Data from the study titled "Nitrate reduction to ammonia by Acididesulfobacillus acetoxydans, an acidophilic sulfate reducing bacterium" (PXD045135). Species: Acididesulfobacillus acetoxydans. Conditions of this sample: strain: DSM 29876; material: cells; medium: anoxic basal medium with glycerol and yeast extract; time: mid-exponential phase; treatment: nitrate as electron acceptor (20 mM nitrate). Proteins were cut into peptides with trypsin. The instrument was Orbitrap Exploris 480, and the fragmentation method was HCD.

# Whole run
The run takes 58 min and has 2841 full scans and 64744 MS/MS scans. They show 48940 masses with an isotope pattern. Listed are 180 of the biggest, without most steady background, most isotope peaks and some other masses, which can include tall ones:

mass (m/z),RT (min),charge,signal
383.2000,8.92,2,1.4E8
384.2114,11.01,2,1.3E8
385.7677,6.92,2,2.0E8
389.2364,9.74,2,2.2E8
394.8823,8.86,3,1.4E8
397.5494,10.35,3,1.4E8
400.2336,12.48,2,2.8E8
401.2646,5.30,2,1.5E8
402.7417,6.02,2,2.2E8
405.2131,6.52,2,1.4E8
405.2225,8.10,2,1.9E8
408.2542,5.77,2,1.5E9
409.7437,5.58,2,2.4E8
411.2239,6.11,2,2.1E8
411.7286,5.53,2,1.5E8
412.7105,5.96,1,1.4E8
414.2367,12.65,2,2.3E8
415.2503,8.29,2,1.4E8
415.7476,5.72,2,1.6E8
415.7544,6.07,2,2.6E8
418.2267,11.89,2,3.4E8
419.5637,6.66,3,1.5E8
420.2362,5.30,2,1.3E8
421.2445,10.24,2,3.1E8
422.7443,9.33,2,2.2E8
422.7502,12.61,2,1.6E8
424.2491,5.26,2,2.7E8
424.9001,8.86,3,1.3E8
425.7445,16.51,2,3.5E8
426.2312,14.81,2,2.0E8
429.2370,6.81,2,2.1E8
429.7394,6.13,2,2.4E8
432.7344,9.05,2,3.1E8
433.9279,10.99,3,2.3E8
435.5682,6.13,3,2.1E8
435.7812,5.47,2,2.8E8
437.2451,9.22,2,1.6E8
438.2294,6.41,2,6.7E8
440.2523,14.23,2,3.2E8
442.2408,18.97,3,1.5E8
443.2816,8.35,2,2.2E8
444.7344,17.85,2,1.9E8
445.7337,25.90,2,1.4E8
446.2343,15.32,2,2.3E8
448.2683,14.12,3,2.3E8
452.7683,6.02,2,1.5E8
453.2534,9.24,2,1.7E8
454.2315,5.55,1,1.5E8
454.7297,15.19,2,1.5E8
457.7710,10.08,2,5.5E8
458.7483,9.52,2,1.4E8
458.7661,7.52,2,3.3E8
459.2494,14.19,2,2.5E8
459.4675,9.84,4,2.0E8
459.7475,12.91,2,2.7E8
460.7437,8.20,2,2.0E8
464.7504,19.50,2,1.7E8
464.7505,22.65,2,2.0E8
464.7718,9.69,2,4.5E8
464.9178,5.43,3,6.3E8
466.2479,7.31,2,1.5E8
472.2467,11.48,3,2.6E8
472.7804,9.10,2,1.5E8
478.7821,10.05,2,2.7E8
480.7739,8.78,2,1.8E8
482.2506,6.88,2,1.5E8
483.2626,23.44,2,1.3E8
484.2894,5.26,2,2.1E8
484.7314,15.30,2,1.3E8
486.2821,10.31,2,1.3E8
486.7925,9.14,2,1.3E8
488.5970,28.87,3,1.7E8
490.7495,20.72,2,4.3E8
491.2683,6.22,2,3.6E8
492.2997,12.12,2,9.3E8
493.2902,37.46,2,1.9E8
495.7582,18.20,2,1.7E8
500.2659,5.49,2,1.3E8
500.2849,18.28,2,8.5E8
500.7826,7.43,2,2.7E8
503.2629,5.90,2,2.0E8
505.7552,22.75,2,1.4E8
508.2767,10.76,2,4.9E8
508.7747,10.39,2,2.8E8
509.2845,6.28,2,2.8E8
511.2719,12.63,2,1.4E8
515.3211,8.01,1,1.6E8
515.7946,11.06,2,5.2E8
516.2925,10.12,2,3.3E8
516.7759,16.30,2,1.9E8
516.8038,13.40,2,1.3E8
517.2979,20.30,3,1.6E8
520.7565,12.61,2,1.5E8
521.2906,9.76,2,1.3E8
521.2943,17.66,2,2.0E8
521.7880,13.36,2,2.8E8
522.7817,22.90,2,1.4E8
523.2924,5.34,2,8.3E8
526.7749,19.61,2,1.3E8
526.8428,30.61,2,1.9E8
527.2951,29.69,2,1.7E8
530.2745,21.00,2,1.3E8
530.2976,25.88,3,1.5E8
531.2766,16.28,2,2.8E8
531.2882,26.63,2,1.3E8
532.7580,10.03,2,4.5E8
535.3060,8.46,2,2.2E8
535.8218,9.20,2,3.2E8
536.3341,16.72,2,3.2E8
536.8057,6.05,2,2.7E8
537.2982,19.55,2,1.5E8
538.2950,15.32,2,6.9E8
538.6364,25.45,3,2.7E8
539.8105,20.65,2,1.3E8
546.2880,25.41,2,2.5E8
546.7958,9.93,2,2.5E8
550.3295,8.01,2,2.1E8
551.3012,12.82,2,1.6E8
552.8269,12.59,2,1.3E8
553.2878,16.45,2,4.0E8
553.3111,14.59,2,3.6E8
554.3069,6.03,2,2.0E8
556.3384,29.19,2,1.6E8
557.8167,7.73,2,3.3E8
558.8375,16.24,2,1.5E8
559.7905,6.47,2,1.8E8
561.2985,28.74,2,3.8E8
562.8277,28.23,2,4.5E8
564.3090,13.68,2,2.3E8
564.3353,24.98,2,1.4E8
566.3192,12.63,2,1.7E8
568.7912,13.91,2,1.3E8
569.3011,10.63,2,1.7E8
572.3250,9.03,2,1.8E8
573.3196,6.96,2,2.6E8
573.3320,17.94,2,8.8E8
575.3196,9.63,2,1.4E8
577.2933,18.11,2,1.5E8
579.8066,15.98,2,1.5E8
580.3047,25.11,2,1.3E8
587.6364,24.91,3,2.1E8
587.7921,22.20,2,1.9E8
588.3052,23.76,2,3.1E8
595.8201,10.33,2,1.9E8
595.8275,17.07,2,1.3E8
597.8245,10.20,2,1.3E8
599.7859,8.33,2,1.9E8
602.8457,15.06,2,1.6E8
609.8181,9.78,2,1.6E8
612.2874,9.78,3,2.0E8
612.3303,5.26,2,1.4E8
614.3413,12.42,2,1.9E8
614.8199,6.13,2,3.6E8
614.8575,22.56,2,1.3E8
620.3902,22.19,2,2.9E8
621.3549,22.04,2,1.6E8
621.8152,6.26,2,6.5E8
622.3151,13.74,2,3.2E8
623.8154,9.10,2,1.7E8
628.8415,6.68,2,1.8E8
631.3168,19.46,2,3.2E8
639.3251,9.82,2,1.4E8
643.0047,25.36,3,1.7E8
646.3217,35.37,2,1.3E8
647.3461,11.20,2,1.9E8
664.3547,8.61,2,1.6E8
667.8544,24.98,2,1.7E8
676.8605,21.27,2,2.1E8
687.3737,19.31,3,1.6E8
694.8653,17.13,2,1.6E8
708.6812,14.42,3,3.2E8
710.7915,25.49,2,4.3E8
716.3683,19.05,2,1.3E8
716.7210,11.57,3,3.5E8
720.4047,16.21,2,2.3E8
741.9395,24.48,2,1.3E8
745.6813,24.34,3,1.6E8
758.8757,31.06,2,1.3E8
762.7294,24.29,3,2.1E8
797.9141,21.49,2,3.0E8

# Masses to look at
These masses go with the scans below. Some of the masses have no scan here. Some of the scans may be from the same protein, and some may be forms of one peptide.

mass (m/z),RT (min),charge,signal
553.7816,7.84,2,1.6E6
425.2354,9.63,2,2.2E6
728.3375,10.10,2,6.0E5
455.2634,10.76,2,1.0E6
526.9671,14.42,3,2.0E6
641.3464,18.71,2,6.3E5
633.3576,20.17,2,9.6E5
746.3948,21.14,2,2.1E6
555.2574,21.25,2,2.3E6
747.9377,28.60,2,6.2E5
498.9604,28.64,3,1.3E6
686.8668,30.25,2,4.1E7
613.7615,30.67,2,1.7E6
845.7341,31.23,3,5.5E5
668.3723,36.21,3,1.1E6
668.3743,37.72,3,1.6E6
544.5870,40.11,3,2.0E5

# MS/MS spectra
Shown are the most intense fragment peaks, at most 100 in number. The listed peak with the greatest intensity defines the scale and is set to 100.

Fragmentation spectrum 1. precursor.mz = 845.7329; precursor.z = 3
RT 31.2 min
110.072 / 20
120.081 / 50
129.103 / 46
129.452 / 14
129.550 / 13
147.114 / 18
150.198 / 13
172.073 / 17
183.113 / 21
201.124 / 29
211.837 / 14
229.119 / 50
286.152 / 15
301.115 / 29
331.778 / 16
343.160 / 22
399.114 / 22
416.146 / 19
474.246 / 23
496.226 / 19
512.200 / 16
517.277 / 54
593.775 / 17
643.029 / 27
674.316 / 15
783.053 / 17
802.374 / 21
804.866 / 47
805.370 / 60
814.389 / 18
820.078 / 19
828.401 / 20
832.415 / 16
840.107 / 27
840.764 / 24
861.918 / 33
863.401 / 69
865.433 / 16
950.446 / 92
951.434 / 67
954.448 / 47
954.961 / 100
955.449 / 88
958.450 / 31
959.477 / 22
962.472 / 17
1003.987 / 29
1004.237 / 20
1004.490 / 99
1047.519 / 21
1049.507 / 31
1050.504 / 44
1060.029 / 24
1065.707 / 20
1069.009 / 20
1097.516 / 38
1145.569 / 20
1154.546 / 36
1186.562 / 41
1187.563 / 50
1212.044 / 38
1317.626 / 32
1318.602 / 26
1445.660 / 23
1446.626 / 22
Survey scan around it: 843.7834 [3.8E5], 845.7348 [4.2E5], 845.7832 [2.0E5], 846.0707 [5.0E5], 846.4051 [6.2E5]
Top candidate: IDNGEVWLYQMHVSPYEQGNR
How sure: 99%
From: SsrA-binding protein (smpB, A0A8S0Y1M9)
Fragment annotation: {"y8": 950.446, "y7": 863.401, "y13++ 13C": 805.370, "b2": 229.119, "y10 13C": 1187.563, "y15++": 954.448, "y13++": 804.866, "y10": 1186.562, "y11": 1317.626, "y9": 1049.507, "b16-NH3++": 958.450, "y16++": 1003.987, "internal NGE": 301.115, "a2": 201.124, "y4": 474.246, "y12": 1445.660, "b3": 343.160, "H immonium": 110.072, "y10++": 593.775, "b5-NH3": 512.200}

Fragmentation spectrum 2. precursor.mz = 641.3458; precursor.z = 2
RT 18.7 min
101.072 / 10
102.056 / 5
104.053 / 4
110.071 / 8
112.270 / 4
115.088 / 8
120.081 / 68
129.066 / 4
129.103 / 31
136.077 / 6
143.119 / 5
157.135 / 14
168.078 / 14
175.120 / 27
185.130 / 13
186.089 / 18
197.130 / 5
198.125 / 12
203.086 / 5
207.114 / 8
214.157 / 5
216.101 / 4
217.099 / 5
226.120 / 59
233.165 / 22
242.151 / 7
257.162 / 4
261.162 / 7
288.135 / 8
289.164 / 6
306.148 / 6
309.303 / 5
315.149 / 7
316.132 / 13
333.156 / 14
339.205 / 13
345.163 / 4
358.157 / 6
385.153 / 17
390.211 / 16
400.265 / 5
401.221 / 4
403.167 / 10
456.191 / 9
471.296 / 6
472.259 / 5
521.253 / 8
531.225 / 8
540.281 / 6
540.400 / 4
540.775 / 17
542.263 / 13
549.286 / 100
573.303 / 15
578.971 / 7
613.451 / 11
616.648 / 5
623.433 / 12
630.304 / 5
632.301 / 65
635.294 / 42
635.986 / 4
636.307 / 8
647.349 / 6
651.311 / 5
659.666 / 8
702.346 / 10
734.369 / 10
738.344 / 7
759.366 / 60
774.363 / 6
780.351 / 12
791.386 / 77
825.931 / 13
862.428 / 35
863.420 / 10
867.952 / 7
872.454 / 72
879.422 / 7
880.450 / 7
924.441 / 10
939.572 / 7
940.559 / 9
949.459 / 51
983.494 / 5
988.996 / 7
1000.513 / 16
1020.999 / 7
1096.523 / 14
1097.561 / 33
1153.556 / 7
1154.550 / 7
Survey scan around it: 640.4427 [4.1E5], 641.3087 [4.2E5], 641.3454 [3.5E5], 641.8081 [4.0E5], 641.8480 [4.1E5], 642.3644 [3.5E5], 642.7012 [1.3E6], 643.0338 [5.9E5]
Top candidate: ALPQLGETAPER
How sure: 99%
From: Probable RNA and SrmB- binding site of polymerase A (DEACI_1963, A0A8S0Y3P8)
Fragment annotation: {"y10++": 549.286, "y8": 872.454, "y7": 759.366, "y10": 1097.561, "y1": 175.120, "y10-NH3++": 540.775, "y9": 1000.513, "y5": 573.303, "a2": 157.135, "internal LPQ": 339.205, "b2": 185.130, "y6": 702.346, "Q immonium": 101.072, "y10-H2O++": 540.281, "E immonium": 102.056, "y9-NH3": 983.494, "y4": 472.259, "y3": 401.221}
Likely also present: QGFSAGVNMTGGR [z=2] - b2 186.089, y3 289.164, b3 333.156, y4 390.211, y5 521.253, y6 635.294, y7 734.369, y8 791.386, y9 862.428, y10 949.459, y11 1096.523, y12 1153.556

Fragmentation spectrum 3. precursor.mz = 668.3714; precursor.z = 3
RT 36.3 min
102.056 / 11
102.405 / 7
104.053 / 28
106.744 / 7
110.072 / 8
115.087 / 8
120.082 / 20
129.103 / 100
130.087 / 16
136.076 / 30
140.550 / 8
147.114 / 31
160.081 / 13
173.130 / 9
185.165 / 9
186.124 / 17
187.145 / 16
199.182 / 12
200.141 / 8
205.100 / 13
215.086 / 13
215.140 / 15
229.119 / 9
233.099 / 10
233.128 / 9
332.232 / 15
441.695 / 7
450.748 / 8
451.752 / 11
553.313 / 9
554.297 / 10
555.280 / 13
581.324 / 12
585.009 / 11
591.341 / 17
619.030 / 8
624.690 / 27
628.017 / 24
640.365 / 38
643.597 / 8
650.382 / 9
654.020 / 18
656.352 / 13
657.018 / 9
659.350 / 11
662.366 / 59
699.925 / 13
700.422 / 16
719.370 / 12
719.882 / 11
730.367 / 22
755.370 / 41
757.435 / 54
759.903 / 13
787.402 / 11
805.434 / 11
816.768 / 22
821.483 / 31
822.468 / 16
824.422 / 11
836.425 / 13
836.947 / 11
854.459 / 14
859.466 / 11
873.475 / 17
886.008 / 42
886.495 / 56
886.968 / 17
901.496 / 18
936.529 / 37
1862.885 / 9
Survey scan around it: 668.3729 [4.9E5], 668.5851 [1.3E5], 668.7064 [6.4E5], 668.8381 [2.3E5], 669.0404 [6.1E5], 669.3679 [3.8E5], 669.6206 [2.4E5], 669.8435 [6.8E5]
Top candidate: MTEKDVVERLEEIVGKK
How sure: 99%
From: CO dehydrogenase flavoprotein-like, FAD-binding, subdomain 2 (DEACI_0105, A0A8S0WDR4)
Fragment annotation: {"y1-H2O": 129.103, "prec-H2O+++": 662.366, "y13++": 757.435, "y15++": 886.008, "y16++": 936.529, "y1": 147.114, "y14++": 821.483, "M immonium": 104.053, "y16+++": 624.690, "b12++": 730.367, "y1-NH3": 130.087, "y12++ 13C": 700.422, "y3": 332.232, "b14++": 836.425, "b2-H2O": 215.086, "a2": 205.100, "y12++": 699.925, "E immonium": 102.056, "b2": 233.099, "y11++": 650.382}

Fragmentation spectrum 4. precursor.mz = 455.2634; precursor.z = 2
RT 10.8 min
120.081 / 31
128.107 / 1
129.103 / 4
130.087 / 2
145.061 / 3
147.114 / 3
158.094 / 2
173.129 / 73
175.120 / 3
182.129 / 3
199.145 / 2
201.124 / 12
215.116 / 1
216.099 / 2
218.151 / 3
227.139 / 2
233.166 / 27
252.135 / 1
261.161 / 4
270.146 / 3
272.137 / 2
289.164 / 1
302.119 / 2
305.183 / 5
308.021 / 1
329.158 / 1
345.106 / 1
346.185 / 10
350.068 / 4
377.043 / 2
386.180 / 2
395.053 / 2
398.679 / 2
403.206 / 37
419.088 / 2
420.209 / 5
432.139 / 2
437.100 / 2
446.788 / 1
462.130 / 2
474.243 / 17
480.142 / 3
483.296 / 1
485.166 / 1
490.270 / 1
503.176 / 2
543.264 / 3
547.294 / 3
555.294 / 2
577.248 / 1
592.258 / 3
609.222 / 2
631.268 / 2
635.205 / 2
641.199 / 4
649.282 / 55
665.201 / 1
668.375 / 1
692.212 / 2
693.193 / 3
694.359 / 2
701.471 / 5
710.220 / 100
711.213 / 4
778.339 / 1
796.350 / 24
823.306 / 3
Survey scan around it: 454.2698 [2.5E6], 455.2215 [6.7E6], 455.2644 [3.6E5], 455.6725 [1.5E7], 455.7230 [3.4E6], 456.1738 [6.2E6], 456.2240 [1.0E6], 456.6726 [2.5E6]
Top candidate: AGLLHDVGK
How sure: 90%
From: Cyclic di-GMP phosphodiesterase response regulator RpfG (DEACI_4148, A0A8S0Y4W0)
Fragment annotation: {"y1-H2O": 129.103, "y1": 147.114, "y1-NH3": 130.087, "y5": 555.294, "y6": 668.375}
Likely also present: LFGGDDSAK [z=2] - y2 218.151, b2 261.161, y3 305.183, y4 420.209, y6 592.258, y7 649.282, y8 796.350

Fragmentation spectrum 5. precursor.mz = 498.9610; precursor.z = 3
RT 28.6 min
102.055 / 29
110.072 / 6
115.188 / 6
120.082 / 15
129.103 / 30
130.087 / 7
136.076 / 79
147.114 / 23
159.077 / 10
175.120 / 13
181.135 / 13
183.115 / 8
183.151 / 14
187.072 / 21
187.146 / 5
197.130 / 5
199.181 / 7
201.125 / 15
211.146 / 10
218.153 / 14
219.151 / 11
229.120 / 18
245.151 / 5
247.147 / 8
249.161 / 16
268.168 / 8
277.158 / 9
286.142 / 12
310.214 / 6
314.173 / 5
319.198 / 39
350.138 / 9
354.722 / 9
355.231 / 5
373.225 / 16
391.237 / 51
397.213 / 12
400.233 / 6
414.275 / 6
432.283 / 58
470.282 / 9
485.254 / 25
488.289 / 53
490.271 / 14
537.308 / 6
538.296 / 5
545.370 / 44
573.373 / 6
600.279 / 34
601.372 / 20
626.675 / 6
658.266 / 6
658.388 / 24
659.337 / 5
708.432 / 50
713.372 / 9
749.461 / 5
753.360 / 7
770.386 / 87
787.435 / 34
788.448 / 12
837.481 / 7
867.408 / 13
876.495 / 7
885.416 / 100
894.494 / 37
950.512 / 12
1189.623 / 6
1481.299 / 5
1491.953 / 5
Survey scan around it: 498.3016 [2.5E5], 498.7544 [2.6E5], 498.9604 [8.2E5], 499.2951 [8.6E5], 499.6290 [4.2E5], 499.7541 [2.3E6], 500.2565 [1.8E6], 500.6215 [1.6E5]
Top candidate: KYVPLGEYLLTAK
How sure: 99%
From: RNA 2',3'-cyclic phosphodiesterase (DEACI_0345, A0A8S0X6E8)
Fragment annotation: {"Y immonium": 136.076, "y4": 432.283, "b4": 488.289, "b3": 391.237, "y6": 708.432, "y5": 545.370, "y3": 319.198, "y8": 894.494, "b7": 787.435, "y1-H2O": 129.103, "E immonium": 102.055, "b6": 658.388, "y1": 147.114, "internal GE": 187.072, "b5": 601.372, "b3-H2O": 373.225, "internal YL-CO": 249.161, "y2-NH3": 201.125, "y2": 218.153, "internal PL-CO": 183.151, "b8": 950.512, "internal PLGE": 397.213, "internal PL": 211.146, "internal GE-CO": 159.077, "internal GEY": 350.138, "b4-H2O": 470.282, "y6++": 354.722, "internal YL": 277.158, "internal PLG": 268.168, "y8-H2O": 876.495, "y1-NH3": 130.087, "y7": 837.481, "y4-H2O": 414.275, "internal VPL": 310.214, "internal VP": 197.130}
Likely also present: IDGLDYFR [z=2] - y1 175.120, b2 229.120, b3 286.142, y3 485.254, y4 600.279, y6 770.386, y7 885.416

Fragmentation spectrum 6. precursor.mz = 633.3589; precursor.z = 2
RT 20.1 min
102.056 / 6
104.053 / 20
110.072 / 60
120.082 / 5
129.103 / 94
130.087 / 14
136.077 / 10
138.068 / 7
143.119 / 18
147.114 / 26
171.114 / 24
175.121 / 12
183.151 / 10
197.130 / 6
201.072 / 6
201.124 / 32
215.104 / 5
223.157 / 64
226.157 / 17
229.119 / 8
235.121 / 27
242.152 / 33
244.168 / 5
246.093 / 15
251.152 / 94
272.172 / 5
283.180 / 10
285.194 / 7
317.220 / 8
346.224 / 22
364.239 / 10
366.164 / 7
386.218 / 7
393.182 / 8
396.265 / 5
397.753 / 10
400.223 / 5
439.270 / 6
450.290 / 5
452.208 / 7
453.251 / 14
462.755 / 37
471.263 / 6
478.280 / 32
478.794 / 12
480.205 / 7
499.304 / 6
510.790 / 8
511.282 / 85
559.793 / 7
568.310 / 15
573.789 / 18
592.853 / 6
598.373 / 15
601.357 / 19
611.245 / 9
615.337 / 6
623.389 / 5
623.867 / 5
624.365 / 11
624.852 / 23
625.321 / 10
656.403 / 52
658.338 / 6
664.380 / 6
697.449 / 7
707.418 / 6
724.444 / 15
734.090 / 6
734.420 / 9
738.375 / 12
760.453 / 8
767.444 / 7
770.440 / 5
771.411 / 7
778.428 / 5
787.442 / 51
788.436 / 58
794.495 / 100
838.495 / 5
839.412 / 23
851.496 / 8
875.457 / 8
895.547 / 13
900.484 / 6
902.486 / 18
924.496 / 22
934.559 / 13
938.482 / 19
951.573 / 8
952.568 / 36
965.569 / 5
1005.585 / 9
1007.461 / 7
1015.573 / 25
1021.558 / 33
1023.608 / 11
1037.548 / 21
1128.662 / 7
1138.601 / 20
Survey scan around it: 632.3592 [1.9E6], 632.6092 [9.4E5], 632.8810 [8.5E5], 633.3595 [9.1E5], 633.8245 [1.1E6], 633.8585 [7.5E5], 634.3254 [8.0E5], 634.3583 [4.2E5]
Top candidate: HLLNPGKIM[Oxidation]NL
How sure: 99%
From: CO dehydrogenase flavoprotein-like, FAD-binding, subdomain 2 (DEACI_0105, A0A8S0WDR4)
Fragment annotation: {"b2": 251.152, "a2": 223.157, "H immonium": 110.072, "y7": 788.436, "b4": 478.280, "y9": 1015.573, "prec-NH3++": 624.852, "b3-H2O": 346.224, "M immonium": 104.053, "prec-CH4SO++": 601.357, "y8": 902.486, "y7-CH4SO": 724.444, "prec-H2O++": 624.365, "internal PGK": 283.180, "b3": 364.239, "b7": 760.453, "y9-CH4SO": 951.573, "b9++": 510.790, "y2-NH3": 229.119, "y3": 393.182, "y10": 1128.662, "y7-NH3": 771.411, "b6-NH3": 615.337, "internal PGKI": 396.265}
Likely also present: GLAAGTPVVINPR [z=2] - b2 171.114, y1 175.121, b3 242.152, y2 272.172, y3 386.218, b6 471.263, y4 499.304, b7 568.310, y5 598.373, y7 794.495, y8 895.547, y9 952.568, y10 1023.608

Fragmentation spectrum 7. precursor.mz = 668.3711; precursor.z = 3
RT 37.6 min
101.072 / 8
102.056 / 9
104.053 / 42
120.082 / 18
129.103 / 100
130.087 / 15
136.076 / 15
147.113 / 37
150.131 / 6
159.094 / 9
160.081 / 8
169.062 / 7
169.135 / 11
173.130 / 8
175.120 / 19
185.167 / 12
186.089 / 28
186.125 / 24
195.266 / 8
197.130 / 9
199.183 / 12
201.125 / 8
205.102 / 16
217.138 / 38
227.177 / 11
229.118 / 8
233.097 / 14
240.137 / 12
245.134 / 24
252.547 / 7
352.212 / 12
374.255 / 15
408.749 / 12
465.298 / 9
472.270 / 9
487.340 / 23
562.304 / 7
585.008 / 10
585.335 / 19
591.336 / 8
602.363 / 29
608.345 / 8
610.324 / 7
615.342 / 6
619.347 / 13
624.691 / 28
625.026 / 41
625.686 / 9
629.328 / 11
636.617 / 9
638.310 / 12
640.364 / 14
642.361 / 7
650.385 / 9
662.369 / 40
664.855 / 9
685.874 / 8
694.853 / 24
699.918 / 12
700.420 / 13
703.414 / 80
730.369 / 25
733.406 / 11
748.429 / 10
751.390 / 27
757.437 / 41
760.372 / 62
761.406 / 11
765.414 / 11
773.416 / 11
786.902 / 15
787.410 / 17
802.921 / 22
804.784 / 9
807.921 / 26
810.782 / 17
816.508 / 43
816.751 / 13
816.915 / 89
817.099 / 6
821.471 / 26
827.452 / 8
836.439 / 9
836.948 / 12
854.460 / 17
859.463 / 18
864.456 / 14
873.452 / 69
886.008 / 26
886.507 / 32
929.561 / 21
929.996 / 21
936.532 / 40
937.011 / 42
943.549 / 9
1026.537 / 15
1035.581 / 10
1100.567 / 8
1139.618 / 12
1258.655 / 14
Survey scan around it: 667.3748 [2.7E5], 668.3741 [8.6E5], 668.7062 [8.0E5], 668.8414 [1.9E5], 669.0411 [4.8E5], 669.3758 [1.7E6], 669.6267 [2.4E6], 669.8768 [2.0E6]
Same precursor as scan 3. Recurring here: scan 3's y1, y11++, y12++, y13++, y14++, y15++, y16++ and y16+++.
Top candidate: MTEKDVVERLEEIVGKK
How sure: 99%
From: CO dehydrogenase flavoprotein-like, FAD-binding, subdomain 2 (DEACI_0105, A0A8S0WDR4)
Fragment annotation: {"y1-H2O": 129.103, "M immonium": 104.053, "y16+++ 13C": 625.026, "y13++": 757.437, "y16++": 936.532, "prec-H2O+++": 662.369, "y1": 147.113, "y15++ 13C": 886.507, "y16+++": 624.691, "y15++": 886.008, "y14++": 821.471, "b12++": 730.369, "b13++ 13C": 787.410, "a2": 205.102, "b13++": 786.902, "y1-NH3": 130.087, "b2": 233.097, "y12++ 13C": 700.420, "y12++": 699.918, "b14++ 13C": 836.948, "y13-H2O++": 748.429, "b14++": 836.439, "E immonium": 102.056, "y11++": 650.385}

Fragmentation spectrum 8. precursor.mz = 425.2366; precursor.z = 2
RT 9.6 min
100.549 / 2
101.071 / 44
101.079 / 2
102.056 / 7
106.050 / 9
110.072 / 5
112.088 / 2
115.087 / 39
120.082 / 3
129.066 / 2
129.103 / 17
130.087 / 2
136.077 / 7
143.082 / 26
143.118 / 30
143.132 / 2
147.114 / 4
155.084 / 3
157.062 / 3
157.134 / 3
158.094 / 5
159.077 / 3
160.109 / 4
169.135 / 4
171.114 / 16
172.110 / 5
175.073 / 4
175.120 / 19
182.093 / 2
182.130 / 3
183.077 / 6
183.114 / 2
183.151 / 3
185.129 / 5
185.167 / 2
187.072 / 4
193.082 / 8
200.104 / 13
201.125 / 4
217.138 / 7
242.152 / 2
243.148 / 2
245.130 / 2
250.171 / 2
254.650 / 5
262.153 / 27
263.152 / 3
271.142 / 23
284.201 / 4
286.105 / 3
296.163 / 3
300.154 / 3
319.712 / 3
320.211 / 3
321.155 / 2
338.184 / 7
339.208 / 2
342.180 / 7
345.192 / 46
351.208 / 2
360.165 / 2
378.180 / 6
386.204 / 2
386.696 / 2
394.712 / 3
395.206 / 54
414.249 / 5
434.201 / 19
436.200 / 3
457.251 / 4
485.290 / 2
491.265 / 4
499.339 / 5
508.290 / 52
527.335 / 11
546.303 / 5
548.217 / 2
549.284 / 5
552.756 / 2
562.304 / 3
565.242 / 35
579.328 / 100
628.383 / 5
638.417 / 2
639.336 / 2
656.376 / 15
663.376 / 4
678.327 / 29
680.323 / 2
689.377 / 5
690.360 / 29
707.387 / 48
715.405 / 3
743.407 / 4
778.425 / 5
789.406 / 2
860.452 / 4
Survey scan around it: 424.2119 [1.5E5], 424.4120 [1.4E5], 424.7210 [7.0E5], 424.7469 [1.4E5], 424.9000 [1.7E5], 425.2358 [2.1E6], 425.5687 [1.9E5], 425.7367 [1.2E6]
Top candidate: AAQALGYR
How sure: 99%
From: Glycoside hydrolase/deacetylase, beta/alpha-barrel (DEACI_0966, A0A8S0X0E3)
Fragment annotation: {"y5": 579.328, "y3": 395.206, "y4": 508.290, "y6": 707.387, "Q immonium": 101.071, "a2": 115.087, "y6-NH3": 690.360, "b2": 143.082, "b3": 271.142, "y1": 175.120, "internal AQ": 200.104, "b4": 342.180, "y2": 338.184, "Y immonium": 136.077, "y3-NH3": 378.180, "y4++": 254.650, "y1-NH3": 158.094, "internal AQ-CO": 172.110, "y7": 778.425, "internal AL": 185.129, "y4-NH3": 491.265, "internal AL-CO": 157.134, "y5-NH3": 562.304, "y2-NH3": 321.155, "a3": 243.148, "internal ALG": 242.152, "R-NH3 immonium": 112.088}
Likely also present: AVIMGDSR [z=2] - b2 171.114, y2 262.153, b3 284.201, y4 434.201, y5 565.242, y6 678.327

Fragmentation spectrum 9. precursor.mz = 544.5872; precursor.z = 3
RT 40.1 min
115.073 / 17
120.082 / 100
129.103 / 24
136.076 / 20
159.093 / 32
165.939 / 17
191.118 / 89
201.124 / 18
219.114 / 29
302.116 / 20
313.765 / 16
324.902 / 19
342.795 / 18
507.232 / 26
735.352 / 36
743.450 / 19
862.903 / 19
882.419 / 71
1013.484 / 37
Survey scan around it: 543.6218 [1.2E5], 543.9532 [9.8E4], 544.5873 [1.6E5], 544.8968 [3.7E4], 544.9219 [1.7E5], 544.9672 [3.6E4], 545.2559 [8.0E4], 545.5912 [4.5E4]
Top candidate: AFVDWMFDAMDRK
How sure: 90%
From: Altronate oxidoreductase (DEACI_0488, A0A8S0VYP0)
Fragment annotation: {"F immonium": 120.082, "a2": 191.118, "y7": 882.419, "y6": 735.352, "W immonium": 159.093, "b2": 219.114, "y8++": 507.232, "y1-H2O": 129.103}

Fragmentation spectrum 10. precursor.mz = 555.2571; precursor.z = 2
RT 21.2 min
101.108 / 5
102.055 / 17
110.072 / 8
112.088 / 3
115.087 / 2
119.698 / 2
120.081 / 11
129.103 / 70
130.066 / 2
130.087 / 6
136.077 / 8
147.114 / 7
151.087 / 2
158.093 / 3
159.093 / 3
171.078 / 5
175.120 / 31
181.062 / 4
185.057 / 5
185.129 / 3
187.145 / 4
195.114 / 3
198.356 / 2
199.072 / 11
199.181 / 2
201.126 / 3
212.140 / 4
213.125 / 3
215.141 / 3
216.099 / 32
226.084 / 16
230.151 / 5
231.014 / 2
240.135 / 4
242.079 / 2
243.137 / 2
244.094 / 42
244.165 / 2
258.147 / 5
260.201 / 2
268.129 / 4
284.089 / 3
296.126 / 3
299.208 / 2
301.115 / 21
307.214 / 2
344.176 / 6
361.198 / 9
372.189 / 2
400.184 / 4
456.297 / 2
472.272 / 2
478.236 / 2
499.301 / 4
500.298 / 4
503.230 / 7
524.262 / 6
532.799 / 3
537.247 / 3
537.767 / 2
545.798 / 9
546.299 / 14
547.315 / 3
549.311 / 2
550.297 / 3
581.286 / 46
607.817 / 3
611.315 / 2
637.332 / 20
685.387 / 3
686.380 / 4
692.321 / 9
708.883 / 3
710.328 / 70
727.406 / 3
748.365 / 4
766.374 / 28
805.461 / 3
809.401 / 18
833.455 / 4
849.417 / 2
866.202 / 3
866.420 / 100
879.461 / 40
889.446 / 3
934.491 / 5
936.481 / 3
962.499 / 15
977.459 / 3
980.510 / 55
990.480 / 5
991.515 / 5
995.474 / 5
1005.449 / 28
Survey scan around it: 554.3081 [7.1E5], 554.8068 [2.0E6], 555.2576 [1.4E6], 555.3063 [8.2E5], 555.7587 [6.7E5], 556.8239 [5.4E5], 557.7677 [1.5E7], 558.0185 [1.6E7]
Top candidate: NEGVEGYWR
How sure: 99%
From: RNA 2',3'-cyclic phosphodiesterase (DEACI_0345, A0A8S0X6E8)
Fragment annotation: {"y7": 866.420, "y5": 710.328, "y4": 581.286, "b2": 244.094, "a2": 216.099, "y1": 175.120, "b3": 301.115, "y6": 809.401, "E immonium": 102.055, "b2-H2O": 226.084, "y2": 361.198, "y5-H2O": 692.321, "Y immonium": 136.077, "y2-NH3": 344.176, "y3": 524.262, "b4": 400.184, "W immonium": 159.093, "y1-NH3": 158.093, "b3-NH3": 284.089, "y8-H2O": 977.459, "R-NH3 immonium": 112.088, "a4": 372.189}

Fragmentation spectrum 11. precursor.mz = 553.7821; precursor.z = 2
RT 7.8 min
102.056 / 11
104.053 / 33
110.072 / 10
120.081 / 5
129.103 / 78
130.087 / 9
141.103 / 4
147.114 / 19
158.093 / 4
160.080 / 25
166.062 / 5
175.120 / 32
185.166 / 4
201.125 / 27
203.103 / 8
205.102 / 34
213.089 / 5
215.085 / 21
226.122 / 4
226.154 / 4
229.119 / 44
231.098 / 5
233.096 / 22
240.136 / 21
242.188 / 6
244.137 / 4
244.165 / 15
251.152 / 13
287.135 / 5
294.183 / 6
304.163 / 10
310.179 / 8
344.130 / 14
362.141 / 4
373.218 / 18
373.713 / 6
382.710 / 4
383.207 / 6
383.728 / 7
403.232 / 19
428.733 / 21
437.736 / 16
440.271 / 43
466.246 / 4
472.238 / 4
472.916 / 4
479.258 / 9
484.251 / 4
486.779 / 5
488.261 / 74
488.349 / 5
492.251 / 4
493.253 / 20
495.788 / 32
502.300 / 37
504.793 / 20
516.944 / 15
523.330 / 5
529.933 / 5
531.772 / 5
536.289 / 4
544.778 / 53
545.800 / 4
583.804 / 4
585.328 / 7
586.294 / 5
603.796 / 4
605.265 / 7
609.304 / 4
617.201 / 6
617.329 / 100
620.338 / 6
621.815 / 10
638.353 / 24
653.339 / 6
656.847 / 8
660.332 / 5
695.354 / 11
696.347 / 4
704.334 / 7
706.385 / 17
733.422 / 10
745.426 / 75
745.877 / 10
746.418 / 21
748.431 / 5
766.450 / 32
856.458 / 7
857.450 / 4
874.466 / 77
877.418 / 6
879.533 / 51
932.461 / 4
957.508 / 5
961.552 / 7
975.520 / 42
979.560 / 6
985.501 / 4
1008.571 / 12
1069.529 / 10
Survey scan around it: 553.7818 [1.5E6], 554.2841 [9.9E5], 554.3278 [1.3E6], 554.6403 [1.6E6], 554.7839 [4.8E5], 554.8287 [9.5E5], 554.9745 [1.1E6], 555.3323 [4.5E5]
Relative to scan 7, this peptide measures about 896.54 Da lighter. The peaks in common include scan 7's b2. Moved by the same mass, divided by the ion's charge: that scan's y15++ to 437.736 (y7++ here), y16++ to 488.261 (y8++ here).
Top candidate: MTEKDVVER
How sure: 99%
From: CO dehydrogenase flavoprotein-like, FAD-binding, subdomain 2 (DEACI_0105, A0A8S0WDR4)
Fragment annotation: {"y5": 617.329, "y7": 874.466, "y6": 745.426, "y8++": 488.261, "prec-H2O++": 544.778, "y8": 975.520, "y4": 502.300, "a2": 205.102, "M immonium": 104.053, "y1": 175.120, "b2": 233.096, "y7-H2O++": 428.733, "b2-H2O": 215.085, "y3": 403.232, "y6++": 373.218, "y7++": 437.736, "b3-H2O": 344.130, "E immonium": 102.056, "y2": 304.163, "y8-H2O++": 479.258, "internal TE-CO": 203.103, "b5": 605.265, "b6": 704.334, "y7-H2O": 856.458, "internal TE-H2O": 213.089, "y8-H2O": 957.508, "y2-NH3": 287.135, "internal TE": 231.098, "y7-NH3": 857.450, "b3": 362.141, "y1-NH3": 158.093}
Likely also present: VELKDKTFK [z=2] - y1 147.114, b2 229.119, y2 294.183, y4 523.330, b5 585.328, y5 638.353, y6 766.450, y7 879.533, y8 1008.571

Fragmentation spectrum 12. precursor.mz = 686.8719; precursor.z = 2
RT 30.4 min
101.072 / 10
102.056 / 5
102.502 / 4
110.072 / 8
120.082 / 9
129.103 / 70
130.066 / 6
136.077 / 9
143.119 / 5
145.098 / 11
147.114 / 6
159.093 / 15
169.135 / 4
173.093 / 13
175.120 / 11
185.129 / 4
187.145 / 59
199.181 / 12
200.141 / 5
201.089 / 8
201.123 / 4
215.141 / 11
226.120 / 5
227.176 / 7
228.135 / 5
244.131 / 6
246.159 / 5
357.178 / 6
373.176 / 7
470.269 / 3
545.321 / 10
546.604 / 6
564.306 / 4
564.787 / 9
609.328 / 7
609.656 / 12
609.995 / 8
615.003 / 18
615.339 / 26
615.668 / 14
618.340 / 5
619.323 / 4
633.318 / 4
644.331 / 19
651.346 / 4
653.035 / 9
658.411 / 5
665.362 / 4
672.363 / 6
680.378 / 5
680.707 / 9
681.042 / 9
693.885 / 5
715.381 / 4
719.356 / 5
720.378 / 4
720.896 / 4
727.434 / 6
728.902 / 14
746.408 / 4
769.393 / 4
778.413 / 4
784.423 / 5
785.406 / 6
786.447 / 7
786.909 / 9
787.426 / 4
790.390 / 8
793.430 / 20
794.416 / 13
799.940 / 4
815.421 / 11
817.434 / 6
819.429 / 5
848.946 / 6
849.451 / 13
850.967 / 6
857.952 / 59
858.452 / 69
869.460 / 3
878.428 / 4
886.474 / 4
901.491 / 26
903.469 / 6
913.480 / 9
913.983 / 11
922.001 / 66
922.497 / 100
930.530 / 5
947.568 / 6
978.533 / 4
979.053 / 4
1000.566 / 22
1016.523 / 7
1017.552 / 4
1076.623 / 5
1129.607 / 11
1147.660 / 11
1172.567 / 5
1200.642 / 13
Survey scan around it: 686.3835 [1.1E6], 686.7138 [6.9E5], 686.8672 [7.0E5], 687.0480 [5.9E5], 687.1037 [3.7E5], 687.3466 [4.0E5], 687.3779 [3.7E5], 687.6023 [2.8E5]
Top candidate: TAAEVDQLWLAR
How sure: 90%
From: CO dehydrogenase flavoprotein-like, FAD-binding, subdomain 2 (DEACI_0105, A0A8S0WDR4)
Fragment annotation: {"y7": 901.491, "y8": 1000.566, "W immonium": 159.093, "b2": 173.093, "y10": 1200.642, "y1": 175.120, "y9": 1129.607, "a2": 145.098, "y4": 545.321, "Q immonium": 101.072, "b4": 373.176, "b3": 244.131, "y5": 658.411, "E immonium": 102.056, "b3-H2O": 226.120, "y2": 246.159}

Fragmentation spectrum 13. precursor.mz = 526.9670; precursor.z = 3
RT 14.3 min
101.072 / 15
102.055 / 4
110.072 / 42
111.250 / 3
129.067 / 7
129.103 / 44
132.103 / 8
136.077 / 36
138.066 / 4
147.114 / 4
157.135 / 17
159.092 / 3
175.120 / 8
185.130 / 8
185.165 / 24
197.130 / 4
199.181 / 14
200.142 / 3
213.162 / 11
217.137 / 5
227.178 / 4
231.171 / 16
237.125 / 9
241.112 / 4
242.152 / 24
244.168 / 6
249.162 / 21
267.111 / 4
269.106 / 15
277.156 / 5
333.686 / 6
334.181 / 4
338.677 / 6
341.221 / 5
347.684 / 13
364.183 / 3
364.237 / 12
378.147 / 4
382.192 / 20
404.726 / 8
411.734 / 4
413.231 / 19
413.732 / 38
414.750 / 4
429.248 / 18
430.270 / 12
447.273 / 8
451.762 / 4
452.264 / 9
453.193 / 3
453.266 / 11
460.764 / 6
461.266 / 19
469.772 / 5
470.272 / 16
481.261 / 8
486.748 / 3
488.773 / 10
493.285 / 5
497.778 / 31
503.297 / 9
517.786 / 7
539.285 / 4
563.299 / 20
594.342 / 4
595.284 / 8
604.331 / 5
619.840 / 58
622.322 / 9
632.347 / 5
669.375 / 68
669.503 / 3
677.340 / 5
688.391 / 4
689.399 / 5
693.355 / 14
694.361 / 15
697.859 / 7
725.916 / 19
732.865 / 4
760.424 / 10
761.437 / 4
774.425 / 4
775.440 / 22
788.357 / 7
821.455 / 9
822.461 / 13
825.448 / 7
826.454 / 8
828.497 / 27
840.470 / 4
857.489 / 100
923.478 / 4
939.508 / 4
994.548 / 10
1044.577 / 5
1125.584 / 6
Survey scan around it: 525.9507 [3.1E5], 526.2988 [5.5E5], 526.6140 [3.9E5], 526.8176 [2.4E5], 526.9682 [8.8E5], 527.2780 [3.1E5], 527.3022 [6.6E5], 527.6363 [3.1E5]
Top candidate: GAIVLMHPKENTLR
How sure: 99%
From: Glycoside hydrolase/deacetylase, beta/alpha-barrel (DEACI_0966, A0A8S0X0E3)
Fragment annotation: {"y7": 857.489, "y11++": 669.375, "y10++": 619.840, "H immonium": 110.072, "y8++": 497.778, "b3": 242.152, "internal IV-CO": 185.165, "y9++": 563.299, "internal LMH": 382.192, "y12++": 725.916, "y7++": 429.248, "internal AI-CO": 157.135, "internal MH": 269.106, "a2": 101.072, "internal IV": 213.162, "y8-H2O++": 488.773, "y8": 994.548, "y4": 503.297, "internal AI": 185.130, "internal VLMH": 481.261, "y1": 175.120, "b2": 129.067, "y9": 1125.584, "b4": 341.221, "y7-NH3": 840.470, "y13++": 761.437, "E immonium": 102.055, "internal MH-CO": 241.112}
Likely also present: LLHEEAKVL [z=2] - y1 132.103, b2 227.178, y2 231.171, b3 364.237, b5 622.322, y6 688.391, b7 821.455, y7 825.448

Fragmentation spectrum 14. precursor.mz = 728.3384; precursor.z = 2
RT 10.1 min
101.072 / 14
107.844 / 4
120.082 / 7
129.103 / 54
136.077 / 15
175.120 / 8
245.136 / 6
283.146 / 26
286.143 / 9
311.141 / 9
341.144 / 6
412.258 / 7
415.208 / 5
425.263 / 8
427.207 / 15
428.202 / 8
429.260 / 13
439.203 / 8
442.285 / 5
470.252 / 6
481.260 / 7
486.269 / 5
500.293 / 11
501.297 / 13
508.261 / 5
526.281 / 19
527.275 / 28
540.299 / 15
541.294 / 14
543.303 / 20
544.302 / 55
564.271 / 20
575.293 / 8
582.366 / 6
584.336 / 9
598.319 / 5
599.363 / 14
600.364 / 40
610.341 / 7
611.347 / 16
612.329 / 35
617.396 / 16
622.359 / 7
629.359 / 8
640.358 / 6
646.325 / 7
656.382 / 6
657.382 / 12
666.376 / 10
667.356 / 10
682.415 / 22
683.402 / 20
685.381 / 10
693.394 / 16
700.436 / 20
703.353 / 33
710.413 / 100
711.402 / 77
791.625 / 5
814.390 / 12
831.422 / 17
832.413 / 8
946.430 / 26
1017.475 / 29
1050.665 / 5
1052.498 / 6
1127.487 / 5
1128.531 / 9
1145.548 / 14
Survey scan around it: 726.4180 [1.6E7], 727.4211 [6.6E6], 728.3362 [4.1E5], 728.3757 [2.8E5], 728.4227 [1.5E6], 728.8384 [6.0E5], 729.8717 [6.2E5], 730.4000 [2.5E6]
Top candidate: YFQADQGANSGAAR
How sure: 99%
From: histidine kinase (DEACI_0918, A0A8S0XAR2)
Fragment annotation: {"y8": 703.353, "y11": 1017.475, "a2": 283.146, "y10": 946.430, "y12-H2O++": 564.271, "y9": 831.422, "Y immonium": 136.077, "y12": 1145.548, "Q immonium": 101.072, "y9-NH3": 814.390, "y12-NH3": 1128.531, "b2": 311.141, "y6": 575.293, "b3": 439.203, "y1": 175.120, "F immonium": 120.082, "y7": 646.325}

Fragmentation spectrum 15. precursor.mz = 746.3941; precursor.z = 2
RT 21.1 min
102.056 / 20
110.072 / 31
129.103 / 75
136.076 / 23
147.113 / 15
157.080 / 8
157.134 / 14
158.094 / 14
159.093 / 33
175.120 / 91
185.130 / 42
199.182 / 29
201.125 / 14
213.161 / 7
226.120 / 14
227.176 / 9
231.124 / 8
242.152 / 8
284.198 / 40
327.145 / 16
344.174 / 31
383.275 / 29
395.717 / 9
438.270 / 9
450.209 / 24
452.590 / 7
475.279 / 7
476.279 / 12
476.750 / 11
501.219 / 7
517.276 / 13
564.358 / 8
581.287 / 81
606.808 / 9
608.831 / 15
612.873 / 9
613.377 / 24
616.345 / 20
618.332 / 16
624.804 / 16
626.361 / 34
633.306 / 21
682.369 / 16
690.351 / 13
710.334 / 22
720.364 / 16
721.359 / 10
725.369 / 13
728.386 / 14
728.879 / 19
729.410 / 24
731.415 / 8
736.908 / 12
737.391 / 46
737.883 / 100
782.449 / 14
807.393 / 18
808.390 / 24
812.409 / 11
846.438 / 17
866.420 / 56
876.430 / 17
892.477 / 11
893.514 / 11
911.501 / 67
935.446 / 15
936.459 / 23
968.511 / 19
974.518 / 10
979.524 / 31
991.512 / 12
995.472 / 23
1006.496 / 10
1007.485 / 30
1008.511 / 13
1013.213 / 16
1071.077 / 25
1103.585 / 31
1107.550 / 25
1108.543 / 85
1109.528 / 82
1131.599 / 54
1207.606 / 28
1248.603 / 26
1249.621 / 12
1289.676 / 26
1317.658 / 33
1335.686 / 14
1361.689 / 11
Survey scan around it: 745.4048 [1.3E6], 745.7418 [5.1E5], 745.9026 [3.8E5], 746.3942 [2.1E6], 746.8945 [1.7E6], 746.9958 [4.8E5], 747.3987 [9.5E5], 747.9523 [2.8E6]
Relative to scan 10, the neutral mass is about 382.27 Da heavier. Shared peaks include that scan's y1, y4, y5 and y7. Moved by the same mass: that scan's b2 to 626.361 (b5 here), b4 to 782.449 (b7 here).
Top candidate: ILRNEGVEGYWR
How sure: 99%
From: RNA 2',3'-cyclic phosphodiesterase (DEACI_0345, A0A8S0X6E8)
Fragment annotation: {"prec-NH3++": 737.883, "y1": 175.120, "y4": 581.287, "b8": 911.501, "y7": 866.420, "b10": 1131.599, "prec-H2O++": 737.391, "b5": 626.361, "W immonium": 159.093, "b11": 1317.658, "a10": 1103.585, "y2-NH3": 344.174, "b3": 383.275, "a2": 199.182, "a11": 1289.676, "Y immonium": 136.076, "y8": 995.472, "y5": 710.334, "y10++": 633.306, "E immonium": 102.056, "b9": 968.511, "b7": 782.449, "y1-NH3": 158.094, "b2": 227.176}

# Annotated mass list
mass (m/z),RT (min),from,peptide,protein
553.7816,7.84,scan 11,MTEKDVVER,"CO dehydrogenase flavoprotein-like, FAD-binding, subdomain 2 (A0A8S0WDR4)"
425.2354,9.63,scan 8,AAQALGYR,"Glycoside hydrolase/deacetylase, beta/alpha-barrel (A0A8S0X0E3)"
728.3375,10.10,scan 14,YFQADQGANSGAAR,histidine kinase (A0A8S0XAR2)
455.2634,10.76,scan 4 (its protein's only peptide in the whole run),AGLLHDVGK,Cyclic di-GMP phosphodiesterase response regulator RpfG (A0A8S0Y4W0) (rests on one peptide)
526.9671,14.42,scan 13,GAIVLMHPKENTLR,"Glycoside hydrolase/deacetylase, beta/alpha-barrel (A0A8S0X0E3)"
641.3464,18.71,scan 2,ALPQLGETAPER,Probable RNA and SrmB- binding site of polymerase A (A0A8S0Y3P8)
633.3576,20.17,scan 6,HLLNPGKIM[Oxidation]NL,"CO dehydrogenase flavoprotein-like, FAD-binding, subdomain 2 (A0A8S0WDR4)"
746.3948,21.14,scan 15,ILRNEGVEGYWR,"RNA 2',3'-cyclic phosphodiesterase (A0A8S0X6E8)"
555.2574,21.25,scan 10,NEGVEGYWR,"RNA 2',3'-cyclic phosphodiesterase (A0A8S0X6E8)"
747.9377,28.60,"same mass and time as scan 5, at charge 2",KYVPLGEYLLTAK,"RNA 2',3'-cyclic phosphodiesterase (A0A8S0X6E8)"
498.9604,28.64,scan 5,KYVPLGEYLLTAK,"RNA 2',3'-cyclic phosphodiesterase (A0A8S0X6E8)"
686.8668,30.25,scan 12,TAAEVDQLWLAR,"CO dehydrogenase flavoprotein-like, FAD-binding, subdomain 2 (A0A8S0WDR4)"
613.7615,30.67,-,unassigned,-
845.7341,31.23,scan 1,IDNGEVWLYQMHVSPYEQGNR,smpB
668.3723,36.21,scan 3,MTEKDVVERLEEIVGKK,"CO dehydrogenase flavoprotein-like, FAD-binding, subdomain 2 (A0A8S0WDR4)"
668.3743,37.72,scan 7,MTEKDVVERLEEIVGKK,"CO dehydrogenase flavoprotein-like, FAD-binding, subdomain 2 (A0A8S0WDR4)"
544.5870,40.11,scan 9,AFVDWMFDAMDRK,Altronate oxidoreductase (A0A8S0VYP0)

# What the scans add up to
- Scans 3, 6, 7, 11 and 12: 4 peptides of CO dehydrogenase flavoprotein-like, FAD-binding, subdomain 2 (DEACI_0105, A0A8S0WDR4). These scans cover residues 1-17, 311-322 and 449-459 of its 459 residues.
- Scans 5, 10 and 15: 3 peptides of RNA 2',3'-cyclic phosphodiesterase (DEACI_0345, A0A8S0X6E8). These scans cover residues 23-34 and 167-179 of its 183 residues.
- Scans 8 and 13: 2 peptides of Glycoside hydrolase/deacetylase, beta/alpha-barrel (DEACI_0966, A0A8S0X0E3). These scans cover residues 157-164 and 203-216 of its 249 residues.